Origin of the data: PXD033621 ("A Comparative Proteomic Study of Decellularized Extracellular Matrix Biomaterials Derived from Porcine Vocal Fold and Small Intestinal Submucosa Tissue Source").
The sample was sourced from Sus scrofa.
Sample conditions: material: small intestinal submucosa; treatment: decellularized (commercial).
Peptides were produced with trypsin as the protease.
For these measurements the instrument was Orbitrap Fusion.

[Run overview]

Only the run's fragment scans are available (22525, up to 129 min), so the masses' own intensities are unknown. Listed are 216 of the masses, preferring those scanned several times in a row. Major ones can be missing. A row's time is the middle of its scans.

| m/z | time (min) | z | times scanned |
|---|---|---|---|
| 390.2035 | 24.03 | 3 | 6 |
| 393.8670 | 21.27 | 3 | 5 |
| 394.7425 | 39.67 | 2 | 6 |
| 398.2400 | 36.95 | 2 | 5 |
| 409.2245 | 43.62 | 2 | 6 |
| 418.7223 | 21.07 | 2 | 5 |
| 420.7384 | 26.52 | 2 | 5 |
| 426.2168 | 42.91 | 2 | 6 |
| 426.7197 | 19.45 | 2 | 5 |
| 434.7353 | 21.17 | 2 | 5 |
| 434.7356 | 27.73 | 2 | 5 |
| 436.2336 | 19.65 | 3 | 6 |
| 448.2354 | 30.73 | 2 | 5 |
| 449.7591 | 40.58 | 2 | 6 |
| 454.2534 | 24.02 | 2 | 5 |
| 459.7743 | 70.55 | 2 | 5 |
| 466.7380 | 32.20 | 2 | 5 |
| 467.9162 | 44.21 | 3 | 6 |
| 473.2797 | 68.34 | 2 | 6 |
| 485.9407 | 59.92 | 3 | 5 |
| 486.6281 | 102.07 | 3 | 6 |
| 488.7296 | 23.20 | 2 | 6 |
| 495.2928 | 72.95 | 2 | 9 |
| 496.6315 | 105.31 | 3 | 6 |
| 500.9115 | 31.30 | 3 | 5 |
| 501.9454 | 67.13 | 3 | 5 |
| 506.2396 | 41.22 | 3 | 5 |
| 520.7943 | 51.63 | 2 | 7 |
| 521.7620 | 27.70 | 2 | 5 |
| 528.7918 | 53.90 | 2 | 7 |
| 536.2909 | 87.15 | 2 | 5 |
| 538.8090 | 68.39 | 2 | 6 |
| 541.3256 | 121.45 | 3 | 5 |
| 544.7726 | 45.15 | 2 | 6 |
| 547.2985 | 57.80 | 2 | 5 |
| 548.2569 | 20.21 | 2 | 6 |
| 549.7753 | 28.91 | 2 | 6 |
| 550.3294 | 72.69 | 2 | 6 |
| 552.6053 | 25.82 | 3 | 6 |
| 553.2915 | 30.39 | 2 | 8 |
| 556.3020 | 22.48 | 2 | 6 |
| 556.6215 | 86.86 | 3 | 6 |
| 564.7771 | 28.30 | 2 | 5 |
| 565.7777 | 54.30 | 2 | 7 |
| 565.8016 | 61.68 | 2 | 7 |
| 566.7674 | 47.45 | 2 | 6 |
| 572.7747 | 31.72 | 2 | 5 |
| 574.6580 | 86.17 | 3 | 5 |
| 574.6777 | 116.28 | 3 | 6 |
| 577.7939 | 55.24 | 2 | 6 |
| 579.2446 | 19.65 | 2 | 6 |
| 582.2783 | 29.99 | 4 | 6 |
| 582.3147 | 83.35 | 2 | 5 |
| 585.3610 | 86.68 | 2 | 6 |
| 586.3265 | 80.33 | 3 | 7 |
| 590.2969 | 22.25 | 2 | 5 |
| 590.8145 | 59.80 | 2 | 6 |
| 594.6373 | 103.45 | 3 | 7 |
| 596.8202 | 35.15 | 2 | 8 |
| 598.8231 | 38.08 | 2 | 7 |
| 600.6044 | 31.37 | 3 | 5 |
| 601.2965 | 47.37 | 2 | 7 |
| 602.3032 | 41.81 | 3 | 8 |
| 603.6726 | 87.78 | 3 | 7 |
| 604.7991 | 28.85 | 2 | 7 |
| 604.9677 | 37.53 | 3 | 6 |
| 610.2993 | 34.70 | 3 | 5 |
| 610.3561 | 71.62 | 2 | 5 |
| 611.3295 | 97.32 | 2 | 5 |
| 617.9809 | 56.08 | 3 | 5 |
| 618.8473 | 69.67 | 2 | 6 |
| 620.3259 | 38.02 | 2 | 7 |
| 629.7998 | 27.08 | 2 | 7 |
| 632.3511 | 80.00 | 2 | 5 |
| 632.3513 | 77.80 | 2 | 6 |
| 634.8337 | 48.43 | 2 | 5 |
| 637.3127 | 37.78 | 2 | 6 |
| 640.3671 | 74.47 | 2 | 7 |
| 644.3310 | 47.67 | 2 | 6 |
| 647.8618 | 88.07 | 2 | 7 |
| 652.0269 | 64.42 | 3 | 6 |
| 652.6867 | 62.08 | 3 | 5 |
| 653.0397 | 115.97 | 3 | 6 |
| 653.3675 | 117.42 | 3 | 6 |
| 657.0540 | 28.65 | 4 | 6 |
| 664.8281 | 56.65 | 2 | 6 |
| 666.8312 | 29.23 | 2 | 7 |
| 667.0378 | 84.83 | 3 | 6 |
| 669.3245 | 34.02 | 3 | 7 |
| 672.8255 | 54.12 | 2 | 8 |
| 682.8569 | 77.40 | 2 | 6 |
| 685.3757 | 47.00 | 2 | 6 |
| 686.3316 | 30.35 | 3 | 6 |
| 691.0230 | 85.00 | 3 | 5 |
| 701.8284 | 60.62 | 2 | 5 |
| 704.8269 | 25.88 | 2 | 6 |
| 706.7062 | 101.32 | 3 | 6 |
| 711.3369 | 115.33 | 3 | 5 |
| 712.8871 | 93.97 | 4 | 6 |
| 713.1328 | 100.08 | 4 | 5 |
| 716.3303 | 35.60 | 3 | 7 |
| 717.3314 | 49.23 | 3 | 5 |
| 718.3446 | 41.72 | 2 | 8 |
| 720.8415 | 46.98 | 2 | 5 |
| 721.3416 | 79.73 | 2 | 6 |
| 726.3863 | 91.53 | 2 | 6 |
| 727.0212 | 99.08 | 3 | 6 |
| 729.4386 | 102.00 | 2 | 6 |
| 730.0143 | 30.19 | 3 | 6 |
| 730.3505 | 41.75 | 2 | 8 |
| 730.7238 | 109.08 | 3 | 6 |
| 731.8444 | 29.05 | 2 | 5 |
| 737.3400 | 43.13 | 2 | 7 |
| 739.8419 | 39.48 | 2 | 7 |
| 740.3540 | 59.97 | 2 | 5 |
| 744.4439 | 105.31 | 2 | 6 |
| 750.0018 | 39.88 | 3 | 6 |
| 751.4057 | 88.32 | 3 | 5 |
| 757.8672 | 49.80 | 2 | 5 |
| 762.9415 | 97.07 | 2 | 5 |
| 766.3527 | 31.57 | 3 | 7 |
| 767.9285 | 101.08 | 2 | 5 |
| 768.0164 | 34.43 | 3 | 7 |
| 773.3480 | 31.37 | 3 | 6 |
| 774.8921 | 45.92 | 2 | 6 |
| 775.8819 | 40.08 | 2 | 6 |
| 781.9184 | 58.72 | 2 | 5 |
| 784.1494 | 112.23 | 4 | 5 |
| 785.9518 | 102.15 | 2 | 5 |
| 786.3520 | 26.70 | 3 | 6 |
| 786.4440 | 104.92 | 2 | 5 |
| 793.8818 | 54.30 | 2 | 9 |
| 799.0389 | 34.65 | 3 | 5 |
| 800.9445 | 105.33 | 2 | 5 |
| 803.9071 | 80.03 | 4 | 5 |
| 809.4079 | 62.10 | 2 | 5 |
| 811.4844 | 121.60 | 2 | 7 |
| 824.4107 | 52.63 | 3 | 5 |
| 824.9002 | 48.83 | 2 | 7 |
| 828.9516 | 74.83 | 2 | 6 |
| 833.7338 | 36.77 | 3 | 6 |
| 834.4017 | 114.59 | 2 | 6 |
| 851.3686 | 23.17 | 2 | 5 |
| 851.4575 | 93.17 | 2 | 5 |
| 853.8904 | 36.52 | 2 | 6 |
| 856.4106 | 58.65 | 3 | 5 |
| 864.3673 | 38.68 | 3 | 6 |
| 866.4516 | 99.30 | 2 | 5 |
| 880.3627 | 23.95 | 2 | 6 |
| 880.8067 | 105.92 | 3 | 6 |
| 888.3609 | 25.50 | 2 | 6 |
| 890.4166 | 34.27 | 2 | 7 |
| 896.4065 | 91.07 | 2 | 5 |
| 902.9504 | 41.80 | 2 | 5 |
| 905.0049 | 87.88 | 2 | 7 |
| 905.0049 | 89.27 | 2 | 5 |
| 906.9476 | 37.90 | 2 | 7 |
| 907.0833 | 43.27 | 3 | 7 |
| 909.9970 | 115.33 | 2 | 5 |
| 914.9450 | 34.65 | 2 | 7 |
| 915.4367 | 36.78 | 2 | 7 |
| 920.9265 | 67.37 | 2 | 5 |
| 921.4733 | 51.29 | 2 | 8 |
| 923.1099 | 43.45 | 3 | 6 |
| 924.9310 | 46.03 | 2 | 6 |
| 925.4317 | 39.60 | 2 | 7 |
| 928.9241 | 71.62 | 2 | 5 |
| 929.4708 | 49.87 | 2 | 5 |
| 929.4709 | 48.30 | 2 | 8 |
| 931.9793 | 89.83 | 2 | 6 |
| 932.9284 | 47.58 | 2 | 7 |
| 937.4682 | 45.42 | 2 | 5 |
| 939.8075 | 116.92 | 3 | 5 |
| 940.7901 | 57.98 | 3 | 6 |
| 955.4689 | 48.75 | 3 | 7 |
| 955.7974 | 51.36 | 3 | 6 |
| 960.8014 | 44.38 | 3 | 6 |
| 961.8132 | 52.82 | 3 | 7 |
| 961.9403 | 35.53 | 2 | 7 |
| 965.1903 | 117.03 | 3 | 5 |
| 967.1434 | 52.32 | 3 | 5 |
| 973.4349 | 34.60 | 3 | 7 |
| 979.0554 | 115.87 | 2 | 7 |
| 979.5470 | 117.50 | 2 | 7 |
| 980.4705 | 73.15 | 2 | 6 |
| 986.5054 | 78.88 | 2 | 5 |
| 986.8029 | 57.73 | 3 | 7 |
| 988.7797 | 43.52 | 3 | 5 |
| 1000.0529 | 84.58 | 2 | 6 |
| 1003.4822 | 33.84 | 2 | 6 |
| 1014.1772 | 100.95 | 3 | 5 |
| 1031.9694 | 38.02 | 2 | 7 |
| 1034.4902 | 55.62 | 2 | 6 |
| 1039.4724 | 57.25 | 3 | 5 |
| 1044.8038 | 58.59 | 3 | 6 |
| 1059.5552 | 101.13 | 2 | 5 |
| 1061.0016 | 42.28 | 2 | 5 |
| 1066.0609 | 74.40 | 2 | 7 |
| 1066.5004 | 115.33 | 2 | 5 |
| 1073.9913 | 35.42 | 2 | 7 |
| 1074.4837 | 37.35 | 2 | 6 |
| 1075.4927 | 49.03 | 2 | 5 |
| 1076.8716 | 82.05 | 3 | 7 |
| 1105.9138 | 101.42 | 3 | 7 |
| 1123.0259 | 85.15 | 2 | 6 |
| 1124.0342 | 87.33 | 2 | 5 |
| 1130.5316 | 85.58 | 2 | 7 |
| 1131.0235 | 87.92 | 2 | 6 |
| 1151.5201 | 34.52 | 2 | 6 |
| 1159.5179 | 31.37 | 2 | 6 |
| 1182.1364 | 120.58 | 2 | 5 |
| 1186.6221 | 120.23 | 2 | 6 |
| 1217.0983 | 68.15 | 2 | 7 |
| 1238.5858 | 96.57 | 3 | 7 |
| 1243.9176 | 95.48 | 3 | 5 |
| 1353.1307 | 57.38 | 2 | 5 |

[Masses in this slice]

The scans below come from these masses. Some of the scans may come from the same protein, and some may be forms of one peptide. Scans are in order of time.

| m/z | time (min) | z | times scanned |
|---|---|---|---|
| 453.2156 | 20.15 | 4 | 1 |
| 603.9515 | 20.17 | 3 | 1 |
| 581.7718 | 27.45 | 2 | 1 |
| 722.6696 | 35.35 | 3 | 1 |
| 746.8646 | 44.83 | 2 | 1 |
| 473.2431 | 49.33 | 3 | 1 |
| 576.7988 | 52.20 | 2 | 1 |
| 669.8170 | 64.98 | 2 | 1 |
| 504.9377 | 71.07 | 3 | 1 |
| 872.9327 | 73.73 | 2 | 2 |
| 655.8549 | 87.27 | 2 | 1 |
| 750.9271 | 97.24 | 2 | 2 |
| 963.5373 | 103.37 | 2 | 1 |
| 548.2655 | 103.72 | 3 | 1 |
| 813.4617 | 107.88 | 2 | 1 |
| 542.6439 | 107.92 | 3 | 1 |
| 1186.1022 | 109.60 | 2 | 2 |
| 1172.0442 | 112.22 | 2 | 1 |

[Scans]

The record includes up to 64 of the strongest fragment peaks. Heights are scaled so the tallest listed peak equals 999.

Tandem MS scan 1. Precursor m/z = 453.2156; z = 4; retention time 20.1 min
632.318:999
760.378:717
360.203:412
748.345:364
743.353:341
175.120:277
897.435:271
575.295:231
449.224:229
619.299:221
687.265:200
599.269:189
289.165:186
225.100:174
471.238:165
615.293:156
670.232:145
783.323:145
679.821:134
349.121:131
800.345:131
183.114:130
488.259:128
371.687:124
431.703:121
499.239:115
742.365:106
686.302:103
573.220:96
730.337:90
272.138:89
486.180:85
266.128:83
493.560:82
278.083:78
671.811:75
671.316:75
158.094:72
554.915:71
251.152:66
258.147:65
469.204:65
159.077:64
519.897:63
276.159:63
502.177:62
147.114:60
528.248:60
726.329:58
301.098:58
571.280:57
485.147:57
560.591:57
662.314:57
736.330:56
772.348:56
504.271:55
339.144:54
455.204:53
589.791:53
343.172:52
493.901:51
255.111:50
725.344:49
Peptide: LNSHM(+31.99)NALHQGSQANR 0.85
Interpreted peaks:
175.120	y1
289.165	y2
360.203	y3
488.259	y4
575.295	y5
632.318	y6
760.378	y7
897.435	y8
449.224	y8^2+
679.821	y12^2+
748.345	y13^2+
499.239	y13^3+
528.248	y14^3+
800.345	b7
158.094	y1-17
272.138	y2-17
343.172	y3-17
471.238	y4-17
615.293	y6-17
742.365	y7-18
743.353	y7-17
371.687	y7-18^2+
589.791	y11-17^2+
671.316	y12-17^2+
783.323	b7-17
772.348	a7
225.100	int. SH
251.152	int. LH
266.128	int. HQ
278.083	int. M(+31.99)N
301.098	int. HM(+31.99)
339.144	int. NSH
349.121	int. M(+31.99)NA
486.180	int. HM(+31.99)NA
502.177	int. NSHM(+31.99)

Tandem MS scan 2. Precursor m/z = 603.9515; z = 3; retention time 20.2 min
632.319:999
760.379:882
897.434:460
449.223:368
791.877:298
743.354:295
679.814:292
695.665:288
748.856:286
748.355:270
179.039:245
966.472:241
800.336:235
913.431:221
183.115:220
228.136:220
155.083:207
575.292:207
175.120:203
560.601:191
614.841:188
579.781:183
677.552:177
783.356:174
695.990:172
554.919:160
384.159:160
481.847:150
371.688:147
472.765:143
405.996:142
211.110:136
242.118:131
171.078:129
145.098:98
Same neutral mass as scan 1, in a different charge state and at about the same time. The peaks in common include that scan's y1, y5, y6, y7, y8, y8^2+, y12^2+ and y13^2+.
Peptide: LNSHM(+31.99)NALHQGSQANR 0.85
Interpreted peaks:
175.120	y1
575.292	y5
632.319	y6
760.379	y7
897.434	y8
449.223	y8^2+
679.814	y12^2+
748.355	y13^2+
791.877	y14^2+
228.136	b2
800.336	b7
913.431	b8
743.354	y7-17
371.688	y7-18^2+
783.356	y14-17^2+
211.110	b2-17
748.856	y13^2+ 13C

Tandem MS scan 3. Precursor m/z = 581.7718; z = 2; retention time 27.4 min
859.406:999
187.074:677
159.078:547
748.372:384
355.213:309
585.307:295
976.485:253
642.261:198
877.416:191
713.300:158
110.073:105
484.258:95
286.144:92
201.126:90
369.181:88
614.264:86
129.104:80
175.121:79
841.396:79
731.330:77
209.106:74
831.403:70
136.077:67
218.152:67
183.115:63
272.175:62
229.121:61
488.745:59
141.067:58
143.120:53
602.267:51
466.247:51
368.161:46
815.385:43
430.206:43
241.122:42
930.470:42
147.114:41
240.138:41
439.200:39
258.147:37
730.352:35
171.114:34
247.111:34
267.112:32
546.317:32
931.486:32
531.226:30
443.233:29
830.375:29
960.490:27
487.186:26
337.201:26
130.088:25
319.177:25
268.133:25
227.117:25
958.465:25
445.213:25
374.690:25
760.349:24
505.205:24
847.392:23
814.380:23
Peptide: DAVT(+27.99)YTEHAK 0.90
Interpreted peaks:
147.114	y1
218.152	y2
355.213	y3
484.258	y4
585.307	y5
748.372	y6
374.690	y6^2+
877.416	y7
976.485	y8
488.745	y8^2+
187.074	b2
286.144	b3
129.104	y1-18
130.088	y1-17
201.126	y2-17
337.201	y3-18
466.247	y4-18
859.406	y7-18
430.206	y7-18^2+
268.133	b3-18
159.078	a2
258.147	a3
143.120	int. AV-28
171.114	int. AV
209.106	int. HA
229.121	int. VT(+27.99)
267.112	int. EH
368.161	int. TEH
439.200	int. TEHA
531.226	int. YTEH
110.073	H immonium
136.077	Y immonium

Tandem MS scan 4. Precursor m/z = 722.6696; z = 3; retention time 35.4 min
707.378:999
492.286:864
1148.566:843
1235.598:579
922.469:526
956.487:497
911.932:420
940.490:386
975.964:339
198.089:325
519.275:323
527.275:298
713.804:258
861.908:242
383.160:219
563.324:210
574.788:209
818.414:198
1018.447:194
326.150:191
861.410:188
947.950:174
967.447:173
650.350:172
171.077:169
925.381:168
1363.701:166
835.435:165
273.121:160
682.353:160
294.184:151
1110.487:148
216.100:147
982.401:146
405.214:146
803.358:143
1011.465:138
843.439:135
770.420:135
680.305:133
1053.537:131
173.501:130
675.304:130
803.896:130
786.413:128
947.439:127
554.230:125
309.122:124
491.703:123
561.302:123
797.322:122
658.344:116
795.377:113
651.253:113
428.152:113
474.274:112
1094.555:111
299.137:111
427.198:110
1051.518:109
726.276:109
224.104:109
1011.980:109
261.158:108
Peptide: GSAGATDNEKSPESQGSAPTFK 0.99
Interpreted peaks:
294.184	y2
492.286	y4
563.324	y5
650.350	y6
707.378	y7
835.435	y8
922.469	y9
1051.518	y10
1148.566	y11
574.788	y11^2+
1235.598	y12
1363.701	y13
682.353	y13^2+
803.896	y15^2+
861.410	y16^2+
911.932	y17^2+
975.964	y19^2+
216.100	b3
273.121	b4
1018.447	b11
474.274	y4-18
818.414	y8-17
795.377	y15-17^2+
967.447	y19-17^2+
198.089	b3-18
326.150	b5-18
427.198	b6-18
861.908	y16^2+ 13C

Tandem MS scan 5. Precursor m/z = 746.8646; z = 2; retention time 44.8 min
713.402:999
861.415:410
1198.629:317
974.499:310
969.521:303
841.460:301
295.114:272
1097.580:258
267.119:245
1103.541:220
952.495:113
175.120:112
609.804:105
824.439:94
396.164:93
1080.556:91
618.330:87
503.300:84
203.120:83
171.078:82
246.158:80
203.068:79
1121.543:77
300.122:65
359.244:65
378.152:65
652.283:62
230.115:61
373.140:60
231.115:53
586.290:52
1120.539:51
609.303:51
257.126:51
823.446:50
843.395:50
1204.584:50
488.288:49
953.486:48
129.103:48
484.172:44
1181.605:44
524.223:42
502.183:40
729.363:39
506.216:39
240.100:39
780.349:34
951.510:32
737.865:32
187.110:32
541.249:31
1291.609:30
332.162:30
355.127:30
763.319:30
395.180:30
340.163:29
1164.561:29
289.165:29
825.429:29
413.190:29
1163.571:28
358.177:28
Peptide: M(+15.99)FTQQQPQELAR 0.99
Interpreted peaks:
175.120	y1
246.158	y2
359.244	y3
488.288	y4
713.402	y6
841.460	y7
969.521	y8
1097.580	y9
1198.629	y10
295.114	b2
396.164	b3
524.223	b4
652.283	b5
780.349	b6
823.446	y7-18
824.439	y7-17
951.510	y8-18
952.495	y8-17
1080.556	y9-17
1181.605	y10-17
231.115	b2-64
332.162	b3-64
378.152	b3-18
506.216	b4-18
763.319	b6-17
267.119	a2
737.865	p-18^2+
230.115	int. TQ
257.126	int. QQ
340.163	int. TQQ-18
358.177	int. TQQ
Probable second peptide in the scan: SDSTEIDQDTINR, charge 2, m/z 747.34; its peaks: b2 203.068, y2 289.165, y4 503.300, y5 618.330, y7 861.415, y8 974.499, y9 1103.541

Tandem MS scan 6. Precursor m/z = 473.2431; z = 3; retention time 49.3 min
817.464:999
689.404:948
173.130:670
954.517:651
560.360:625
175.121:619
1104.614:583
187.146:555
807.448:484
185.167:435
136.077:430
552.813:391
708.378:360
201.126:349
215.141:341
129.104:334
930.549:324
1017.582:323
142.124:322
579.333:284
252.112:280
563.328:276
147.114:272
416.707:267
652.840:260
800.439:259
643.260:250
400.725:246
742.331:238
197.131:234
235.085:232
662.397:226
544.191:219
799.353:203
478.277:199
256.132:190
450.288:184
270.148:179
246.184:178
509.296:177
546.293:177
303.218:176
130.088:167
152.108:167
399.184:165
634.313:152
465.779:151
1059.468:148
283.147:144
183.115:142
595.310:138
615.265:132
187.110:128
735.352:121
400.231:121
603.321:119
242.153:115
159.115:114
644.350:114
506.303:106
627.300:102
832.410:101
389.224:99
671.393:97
Peptide: IDAM(+31.99)HGVVGPYVK 0.40
Interpreted peaks:
147.114	y1
246.184	y2
506.303	y4
563.328	y5
662.397	y6
478.277	y9^2+
595.310	y11^2+
129.104	y1-18
130.088	y1-17
546.293	y5-17
627.300	b12-18^2+
201.126	a2
136.077	Y immonium

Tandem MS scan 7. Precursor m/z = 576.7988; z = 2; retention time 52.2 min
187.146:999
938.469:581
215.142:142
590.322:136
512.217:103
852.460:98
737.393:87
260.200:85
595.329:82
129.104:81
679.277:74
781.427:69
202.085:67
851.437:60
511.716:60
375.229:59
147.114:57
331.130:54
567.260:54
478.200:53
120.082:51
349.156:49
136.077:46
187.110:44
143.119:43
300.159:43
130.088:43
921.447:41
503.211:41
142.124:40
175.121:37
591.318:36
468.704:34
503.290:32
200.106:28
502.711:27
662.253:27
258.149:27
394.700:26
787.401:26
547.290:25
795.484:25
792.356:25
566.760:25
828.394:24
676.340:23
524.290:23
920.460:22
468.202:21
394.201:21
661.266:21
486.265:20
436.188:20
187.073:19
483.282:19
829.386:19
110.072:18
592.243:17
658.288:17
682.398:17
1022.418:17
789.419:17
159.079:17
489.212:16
Peptide: TISNFSQDIK 0.99
Interpreted peaks:
147.114	y1
260.200	y2
375.229	y3
503.290	y4
590.322	y5
737.393	y6
851.437	y7
938.469	y8
215.142	b2
129.104	y1-18
130.088	y1-17
486.265	y4-17
920.460	y8-18
921.447	y8-17
187.146	a2
202.085	int. SN
331.130	int. SQD
349.156	int. SNF
436.188	int. SNFS
478.200	int. FSQD
120.082	F immonium

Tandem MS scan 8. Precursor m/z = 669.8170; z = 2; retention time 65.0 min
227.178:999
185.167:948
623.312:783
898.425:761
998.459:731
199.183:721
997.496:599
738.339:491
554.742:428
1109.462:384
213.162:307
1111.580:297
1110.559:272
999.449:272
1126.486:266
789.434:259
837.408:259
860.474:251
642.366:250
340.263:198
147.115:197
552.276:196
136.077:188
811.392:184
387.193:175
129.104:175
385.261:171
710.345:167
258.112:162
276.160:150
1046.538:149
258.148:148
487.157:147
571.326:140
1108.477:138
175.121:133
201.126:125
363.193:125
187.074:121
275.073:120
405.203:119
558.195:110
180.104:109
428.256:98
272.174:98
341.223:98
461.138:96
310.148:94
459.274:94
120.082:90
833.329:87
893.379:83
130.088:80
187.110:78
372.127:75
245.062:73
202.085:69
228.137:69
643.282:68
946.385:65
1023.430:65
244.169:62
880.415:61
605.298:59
Peptide: LVQC(+58.01)VDAFEEK 0.99
Interpreted peaks:
147.115	y1
276.160	y2
405.203	y3
552.276	y4
623.312	y5
738.339	y6
837.408	y7
1126.486	y9
213.162	b2
341.223	b3
129.104	y1-18
130.088	y1-17
258.148	y2-18
387.193	y3-18
605.298	y5-18
1108.477	y9-18
1109.462	y9-17
554.742	y9-18^2+
185.167	a2
120.082	F immonium
Probable second peptide in the scan: LLIVSTSPYSEK, charge 2, m/z 668.87; its peaks: b2 227.178, b3 340.263, y3 363.193, y6 710.345, y7 811.392, y8 898.425, y9 997.496

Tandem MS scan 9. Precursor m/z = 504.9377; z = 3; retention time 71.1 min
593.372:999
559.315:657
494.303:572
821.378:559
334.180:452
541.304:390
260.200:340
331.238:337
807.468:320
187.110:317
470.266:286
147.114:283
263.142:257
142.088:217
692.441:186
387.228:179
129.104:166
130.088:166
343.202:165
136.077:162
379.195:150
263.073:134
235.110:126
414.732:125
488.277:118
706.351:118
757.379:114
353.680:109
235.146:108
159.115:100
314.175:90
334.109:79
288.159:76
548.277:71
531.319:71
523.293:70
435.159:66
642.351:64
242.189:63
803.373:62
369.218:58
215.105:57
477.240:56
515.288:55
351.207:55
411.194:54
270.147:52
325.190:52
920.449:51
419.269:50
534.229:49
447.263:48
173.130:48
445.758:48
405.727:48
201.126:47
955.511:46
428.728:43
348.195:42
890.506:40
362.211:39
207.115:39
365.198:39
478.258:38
Peptide: K(+58.01)TVTAM(+15.99)DVVYALK 0.75
Interpreted peaks:
147.114	y1
260.200	y2
331.238	y3
494.303	y4
593.372	y5
692.441	y6
807.468	y7
288.159	b2
387.228	b3
488.277	b4
559.315	b5
706.351	b6
353.680	b6^2+
821.378	b7
411.194	b7^2+
920.449	b8
129.104	y1-18
130.088	y1-17
242.189	y2-18
890.506	y8-64
270.147	b2-18
369.218	b3-18
470.266	b4-18
541.304	b5-18
642.351	b6-64
757.379	b7-64
803.373	b7-18
159.115	a1
531.319	a5
173.130	int. TV-28
187.110	int. DV-28
201.126	int. TV
207.115	int. YA-28
215.105	int. DV
235.110	int. YA
235.146	int. VY-28
263.073	int. M(+15.99)D
263.142	int. VY
314.175	int. DVV
334.109	int. AM(+15.99)D
334.180	int. VYA
348.195	int. YAL
362.211	int. VVY
435.159	int. TAM(+15.99)D
447.263	int. VYAL
477.240	int. DVVY
136.077	Y immonium

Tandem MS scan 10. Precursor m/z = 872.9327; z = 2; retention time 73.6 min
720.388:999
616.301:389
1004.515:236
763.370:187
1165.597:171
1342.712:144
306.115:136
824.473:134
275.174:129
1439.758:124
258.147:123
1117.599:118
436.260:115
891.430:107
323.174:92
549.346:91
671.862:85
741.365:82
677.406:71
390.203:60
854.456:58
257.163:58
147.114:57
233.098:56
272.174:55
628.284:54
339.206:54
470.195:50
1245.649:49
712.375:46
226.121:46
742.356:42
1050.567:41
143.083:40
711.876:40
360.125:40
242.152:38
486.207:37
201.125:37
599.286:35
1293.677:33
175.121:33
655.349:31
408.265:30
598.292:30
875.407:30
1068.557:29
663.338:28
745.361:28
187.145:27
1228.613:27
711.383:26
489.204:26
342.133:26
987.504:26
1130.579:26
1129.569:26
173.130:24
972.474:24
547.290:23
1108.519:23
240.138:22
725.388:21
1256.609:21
Peptide: AAM(+31.99)PPQIIQFPEDQK 0.90
Interpreted peaks:
147.114	y1
275.174	y2
390.203	y3
616.301	y5
763.370	y6
891.430	y7
1004.515	y8
1117.599	y9
1245.649	y10
1342.712	y11
671.862	y11^2+
1439.758	y12
720.388	y12^2+
143.083	b2
306.115	b3
628.284	b6
741.365	b7
854.456	b8
257.163	y2-18
258.147	y2-17
598.292	y5-18
745.361	y6-18
711.383	y12-18^2+
711.876	y12-17^2+
226.121	int. PQ
242.152	int. QI
323.174	int. PPQ
339.206	int. PQI
342.133	int. PED
436.260	int. PPQI
470.195	int. PEDQ
486.207	int. M(+31.99)PPQ
489.204	int. FPED
549.346	int. PPQII
677.406	int. PPQIIQ
712.375	y12-17^2+ 13C

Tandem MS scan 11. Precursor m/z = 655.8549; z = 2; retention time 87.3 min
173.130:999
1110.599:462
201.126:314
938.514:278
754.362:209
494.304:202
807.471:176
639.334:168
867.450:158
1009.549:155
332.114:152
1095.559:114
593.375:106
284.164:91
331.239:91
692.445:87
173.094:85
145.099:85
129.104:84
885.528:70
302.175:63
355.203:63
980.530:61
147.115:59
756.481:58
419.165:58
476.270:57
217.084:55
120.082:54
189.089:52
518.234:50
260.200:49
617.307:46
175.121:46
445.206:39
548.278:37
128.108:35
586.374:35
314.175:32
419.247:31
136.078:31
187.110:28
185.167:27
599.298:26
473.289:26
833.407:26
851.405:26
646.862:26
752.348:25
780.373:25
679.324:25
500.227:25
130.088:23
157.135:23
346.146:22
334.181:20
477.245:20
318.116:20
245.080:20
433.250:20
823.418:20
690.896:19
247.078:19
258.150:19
Peptide: TVTAMDVVYALK 0.99
Interpreted peaks:
147.115	y1
260.200	y2
331.239	y3
494.304	y4
593.375	y5
692.445	y6
807.471	y7
938.514	y8
1009.549	y9
1110.599	y10
201.126	b2
302.175	b3
129.104	y1-18
130.088	y1-17
284.164	b3-18
355.203	b4-18
173.130	a2
646.862	p-18^2+
145.099	int. TA-28
173.094	int. TA
247.078	int. MD
314.175	int. DVV
318.116	int. AMD
334.181	int. VYA
346.146	int. MDV
419.165	int. TAMD
433.250	int. VVYA
136.078	Y immonium
Probable second peptide in the scan: SEDLLDYGPFR, charge 2, m/z 656.31; its peaks: y1 175.121, b2 217.084, b3 332.114, y3 419.247, y4 476.270, y5 639.334, y6 754.362, y7 867.450, y8 980.530, y9 1095.559

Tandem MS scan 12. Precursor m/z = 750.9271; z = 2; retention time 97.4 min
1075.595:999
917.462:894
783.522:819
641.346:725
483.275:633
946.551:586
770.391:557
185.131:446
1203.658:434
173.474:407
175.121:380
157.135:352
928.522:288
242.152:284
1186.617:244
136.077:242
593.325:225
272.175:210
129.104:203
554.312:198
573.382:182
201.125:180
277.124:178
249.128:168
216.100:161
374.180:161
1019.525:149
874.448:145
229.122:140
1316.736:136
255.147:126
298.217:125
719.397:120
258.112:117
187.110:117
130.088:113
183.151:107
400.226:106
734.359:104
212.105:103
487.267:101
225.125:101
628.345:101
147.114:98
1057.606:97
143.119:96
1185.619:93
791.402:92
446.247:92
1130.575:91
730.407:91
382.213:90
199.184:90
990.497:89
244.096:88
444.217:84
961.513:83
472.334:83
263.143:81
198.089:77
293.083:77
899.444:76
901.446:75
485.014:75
Peptide: ALLQEM(+31.99)PLTALLR 0.90
Interpreted peaks:
175.121	y1
472.334	y4
573.382	y5
783.522	y7
946.551	y8
1075.595	y9
1203.658	y10
1316.736	y11
185.131	b2
298.217	b3
593.325	y10-18^2+
157.135	a2
374.180	int. M(+31.99)PL

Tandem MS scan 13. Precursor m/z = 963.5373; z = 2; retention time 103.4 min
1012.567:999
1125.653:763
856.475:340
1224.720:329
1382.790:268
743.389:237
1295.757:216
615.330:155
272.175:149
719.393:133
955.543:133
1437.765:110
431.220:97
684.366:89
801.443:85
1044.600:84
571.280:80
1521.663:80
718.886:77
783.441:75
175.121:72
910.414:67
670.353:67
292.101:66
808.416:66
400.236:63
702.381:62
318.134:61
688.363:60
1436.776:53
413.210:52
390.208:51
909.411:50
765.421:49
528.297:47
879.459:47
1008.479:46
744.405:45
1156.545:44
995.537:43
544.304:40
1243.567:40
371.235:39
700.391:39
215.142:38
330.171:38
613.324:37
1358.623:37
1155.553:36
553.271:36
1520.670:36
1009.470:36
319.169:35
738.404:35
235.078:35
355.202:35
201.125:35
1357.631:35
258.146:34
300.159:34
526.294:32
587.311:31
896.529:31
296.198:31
Peptide: LTTDLSAVLGVLQSQQPR 0.99
Interpreted peaks:
175.121	y1
272.175	y2
400.236	y3
528.297	y4
615.330	y5
743.389	y6
856.475	y7
955.543	y8
1012.567	y9
1125.653	y10
1224.720	y11
1295.757	y12
1382.790	y13
215.142	b2
431.220	b4
544.304	b5
702.381	b7
801.443	b8
995.537	y9-17
413.210	b4-18
526.294	b5-18
613.324	b6-18
684.366	b7-18
783.441	b8-18
896.529	b9-18
201.125	int. LS
258.146	int. SAV
318.134	int. TTD
330.171	int. TDL
371.235	int. LSAV

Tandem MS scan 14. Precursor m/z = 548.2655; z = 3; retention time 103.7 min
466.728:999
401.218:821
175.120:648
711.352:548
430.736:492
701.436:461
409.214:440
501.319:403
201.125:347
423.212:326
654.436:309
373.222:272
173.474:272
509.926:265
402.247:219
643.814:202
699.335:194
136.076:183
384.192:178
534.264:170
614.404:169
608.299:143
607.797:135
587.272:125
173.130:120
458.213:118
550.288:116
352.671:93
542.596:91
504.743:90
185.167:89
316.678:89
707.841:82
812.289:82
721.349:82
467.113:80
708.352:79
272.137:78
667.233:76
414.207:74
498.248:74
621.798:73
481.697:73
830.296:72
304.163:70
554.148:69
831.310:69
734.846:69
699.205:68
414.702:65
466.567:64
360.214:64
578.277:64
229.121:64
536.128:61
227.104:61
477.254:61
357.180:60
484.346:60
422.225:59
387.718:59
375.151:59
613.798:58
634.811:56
Peptide: DLQLVLPDYFPER with a calcium ion in place of two protons (+37.947 Da) (unlocalised) 0.90
Interpreted peaks:
175.120	y1
304.163	y2
401.218	y3
711.352	y5
587.272	y9^2+
643.814	y10^2+
707.841	y11^2+
509.926	y12^3+
229.121	b2
357.180	b3
384.192	y3-17
634.811	y10-18^2+
699.335	y11-17^2+
201.125	a2
542.596	p-17^3+
136.076	Y immonium

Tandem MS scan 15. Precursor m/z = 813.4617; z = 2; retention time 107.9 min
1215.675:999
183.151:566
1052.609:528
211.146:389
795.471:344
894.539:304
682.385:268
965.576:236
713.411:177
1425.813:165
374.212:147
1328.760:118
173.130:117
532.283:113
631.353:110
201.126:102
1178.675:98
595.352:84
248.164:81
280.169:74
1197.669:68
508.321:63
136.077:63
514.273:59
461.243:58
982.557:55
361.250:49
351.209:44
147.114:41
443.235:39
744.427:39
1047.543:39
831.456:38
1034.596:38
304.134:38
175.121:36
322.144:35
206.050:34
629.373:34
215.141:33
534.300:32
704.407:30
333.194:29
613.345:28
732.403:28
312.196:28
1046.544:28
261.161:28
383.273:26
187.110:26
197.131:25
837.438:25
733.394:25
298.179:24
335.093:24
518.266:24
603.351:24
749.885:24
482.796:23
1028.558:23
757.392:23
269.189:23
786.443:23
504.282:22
Peptide: VTPIYSAVLSSFLTK 0.99
Interpreted peaks:
147.114	y1
248.164	y2
361.250	y3
508.321	y4
595.352	y5
682.385	y6
795.471	y7
894.539	y8
965.576	y9
1052.609	y10
1215.675	y11
1328.760	y12
1425.813	y13
713.411	y13^2+
201.126	b2
298.179	b3
732.403	b7
1034.596	y10-18
1197.669	y11-18
704.407	y13-18^2+
280.169	b3-18
173.130	a2
183.151	int. PI-28
197.131	int. LT-18
211.146	int. PI
215.141	int. LT
261.161	int. FL
304.134	int. YSA-18
312.196	int. TPI
322.144	int. YSA
374.212	int. PIY
461.243	int. PIYS
532.283	int. PIYSA
631.353	int. PIYSAV
136.077	Y immonium

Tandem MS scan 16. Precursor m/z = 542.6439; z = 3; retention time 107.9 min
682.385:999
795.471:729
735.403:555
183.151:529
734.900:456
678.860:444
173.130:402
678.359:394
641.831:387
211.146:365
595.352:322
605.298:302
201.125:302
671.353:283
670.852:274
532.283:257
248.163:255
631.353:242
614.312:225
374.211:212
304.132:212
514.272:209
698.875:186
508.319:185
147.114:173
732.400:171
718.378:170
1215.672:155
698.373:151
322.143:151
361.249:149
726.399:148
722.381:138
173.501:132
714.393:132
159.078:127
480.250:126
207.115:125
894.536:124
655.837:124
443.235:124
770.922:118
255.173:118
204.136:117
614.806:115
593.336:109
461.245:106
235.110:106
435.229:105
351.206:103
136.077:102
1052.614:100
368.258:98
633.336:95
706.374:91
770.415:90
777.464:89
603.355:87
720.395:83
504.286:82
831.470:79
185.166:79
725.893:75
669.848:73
The same neutral mass as scan 15, in a different charge state and at about the same time. The peaks in common include scan 15's y3, y4, y5, y6, y7, y8, y10 and y11.
Peptide: VTPIYSAVLSSFLTK 0.99
Interpreted peaks:
147.114	y1
248.163	y2
361.249	y3
508.319	y4
595.352	y5
682.385	y6
795.471	y7
894.536	y8
1052.614	y10
1215.672	y11
201.125	b2
732.400	b7
831.470	b8
777.464	y7-18
714.393	b7-18
173.130	a2
304.132	int. YSA-18
322.143	int. YSA
374.211	int. PIY
435.229	int. IYSA
461.245	int. PIYS
532.283	int. PIYSA
631.353	int. PIYSAV
136.077	Y immonium

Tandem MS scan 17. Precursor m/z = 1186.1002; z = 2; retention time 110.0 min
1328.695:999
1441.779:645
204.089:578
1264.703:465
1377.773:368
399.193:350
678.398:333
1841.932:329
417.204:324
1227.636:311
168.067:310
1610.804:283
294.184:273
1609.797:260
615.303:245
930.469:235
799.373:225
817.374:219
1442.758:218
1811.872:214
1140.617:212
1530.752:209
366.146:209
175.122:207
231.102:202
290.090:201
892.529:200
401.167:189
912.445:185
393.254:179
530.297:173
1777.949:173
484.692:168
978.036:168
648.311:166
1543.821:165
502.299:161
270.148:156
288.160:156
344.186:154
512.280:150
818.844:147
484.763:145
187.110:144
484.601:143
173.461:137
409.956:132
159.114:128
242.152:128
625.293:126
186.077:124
Peptide: SVTELN(+0.98)GDIITSTM(+15.99)TLGDIVFK 0.90
Interpreted peaks:
294.184	y2
393.254	y3
678.398	y6
892.529	y8
1140.617	y10
1227.636	y11
1328.695	y12
1441.779	y13
1841.932	y17
187.110	b2
288.160	b3
417.204	b4
817.374	b8
1377.773	y13-64
1777.949	y17-64
270.148	b3-18
399.193	b4-18
512.280	b5-18
912.445	b9-18
159.114	a2
344.186	int. TEL

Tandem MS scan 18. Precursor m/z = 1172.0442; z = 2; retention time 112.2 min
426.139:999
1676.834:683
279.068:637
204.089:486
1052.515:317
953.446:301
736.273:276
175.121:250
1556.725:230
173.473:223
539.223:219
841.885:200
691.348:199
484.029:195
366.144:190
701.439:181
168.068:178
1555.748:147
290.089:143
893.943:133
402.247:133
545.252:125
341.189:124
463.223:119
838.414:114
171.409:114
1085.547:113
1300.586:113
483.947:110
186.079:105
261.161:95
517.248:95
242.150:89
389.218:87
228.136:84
Peptide: DM(+31.99)FLQPDLDALVDFSTNNQK 0.40
Interpreted peaks:
389.218	y3
691.348	y6
838.414	y7
953.446	y8
1052.515	y9
1676.834	y15
279.068	b2
426.139	b3
539.223	b4
893.943	y16-18^2+
261.161	int. FL

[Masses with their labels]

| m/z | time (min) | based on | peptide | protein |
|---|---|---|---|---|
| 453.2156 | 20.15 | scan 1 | LNSHM(+31.99)NALHQGSQANR | G6PD |
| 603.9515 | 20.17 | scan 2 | LNSHM(+31.99)NALHQGSQANR | G6PD |
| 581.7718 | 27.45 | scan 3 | DAVT(+27.99)YTEHAK | Histone H4 (P62802) |
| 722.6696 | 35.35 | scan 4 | GSAGATDNEKSPESQGSAPTFK | Myosin light chain kinase, smooth muscle (A0A8D1CAG3) |
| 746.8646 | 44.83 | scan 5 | M(+15.99)FTQQQPQELAR | KCTD12 |
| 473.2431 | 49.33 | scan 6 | IDAM(+31.99)HGVVGPYVK (only a guess) | Phosphoglucomutase-1 (A0A480K2R3), if the peptide is right |
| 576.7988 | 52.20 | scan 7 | TISNFSQDIK | PLS1 |
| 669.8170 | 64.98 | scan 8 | LVQC(+58.01)VDAFEEK | Myosin light chain kinase, smooth muscle (A0A8D1CAG3) |
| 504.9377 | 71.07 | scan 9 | K(+58.01)TVTAM(+15.99)DVVYALK (uncertain) | Histone H4 (P62802), if the peptide is right |
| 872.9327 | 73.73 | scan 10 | AAM(+31.99)PPQIIQFPEDQK | Myosin light chain kinase, smooth muscle (A0A8D1CAG3) |
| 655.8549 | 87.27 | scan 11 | TVTAMDVVYALK | Histone H4 (P62802) |
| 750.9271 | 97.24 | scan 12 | ALLQEM(+31.99)PLTALLR | RNA-binding protein RO60 (A0A8D1PEN9) |
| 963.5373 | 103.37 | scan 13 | LTTDLSAVLGVLQSQQPR | MYBBP1A |
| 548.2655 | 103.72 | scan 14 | DLQLVLPDYFPER + a calcium ion in place of two protons (+37.947 Da) (site open) | KCTD12 |
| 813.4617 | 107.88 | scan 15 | VTPIYSAVLSSFLTK | MYBBP1A |
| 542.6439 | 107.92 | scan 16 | VTPIYSAVLSSFLTK | MYBBP1A |
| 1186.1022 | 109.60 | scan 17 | SVTELN(+0.98)GDIITSTM(+15.99)TLGDIVFK | FABP1 |
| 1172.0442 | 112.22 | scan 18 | DM(+31.99)FLQPDLDALVDFSTNNQK (only a guess) | MYBBP1A, if the peptide is right |

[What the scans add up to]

- Scans 3 and 11: 2 peptides of Histone H4 (P62802). These scans cover residues 69-78 and 81-92 of its 103 residues. Scan 9 may belong here too.
- Scans 4, 8 and 10: 3 peptides of Myosin light chain kinase, smooth muscle (A0A8D1CAG3). These scans cover residues 1163-1184, 1317-1331 and 1604-1614 of its 1999 residues.
- Scans 5 and 14: 2 peptides of Potassium channel tetramerization domain containing 12 (KCTD12, A0A8W4FMQ4). These scans cover residues 62-73 and 97-109 of its 326 residues.
- Scans 13, 15 and 16: 2 peptides of MYB binding protein 1a (MYBBP1A, A0A286ZYY8). These scans cover residues 1070-1084 and 1199-1216 of its 1594 residues. Scan 18 may belong here too.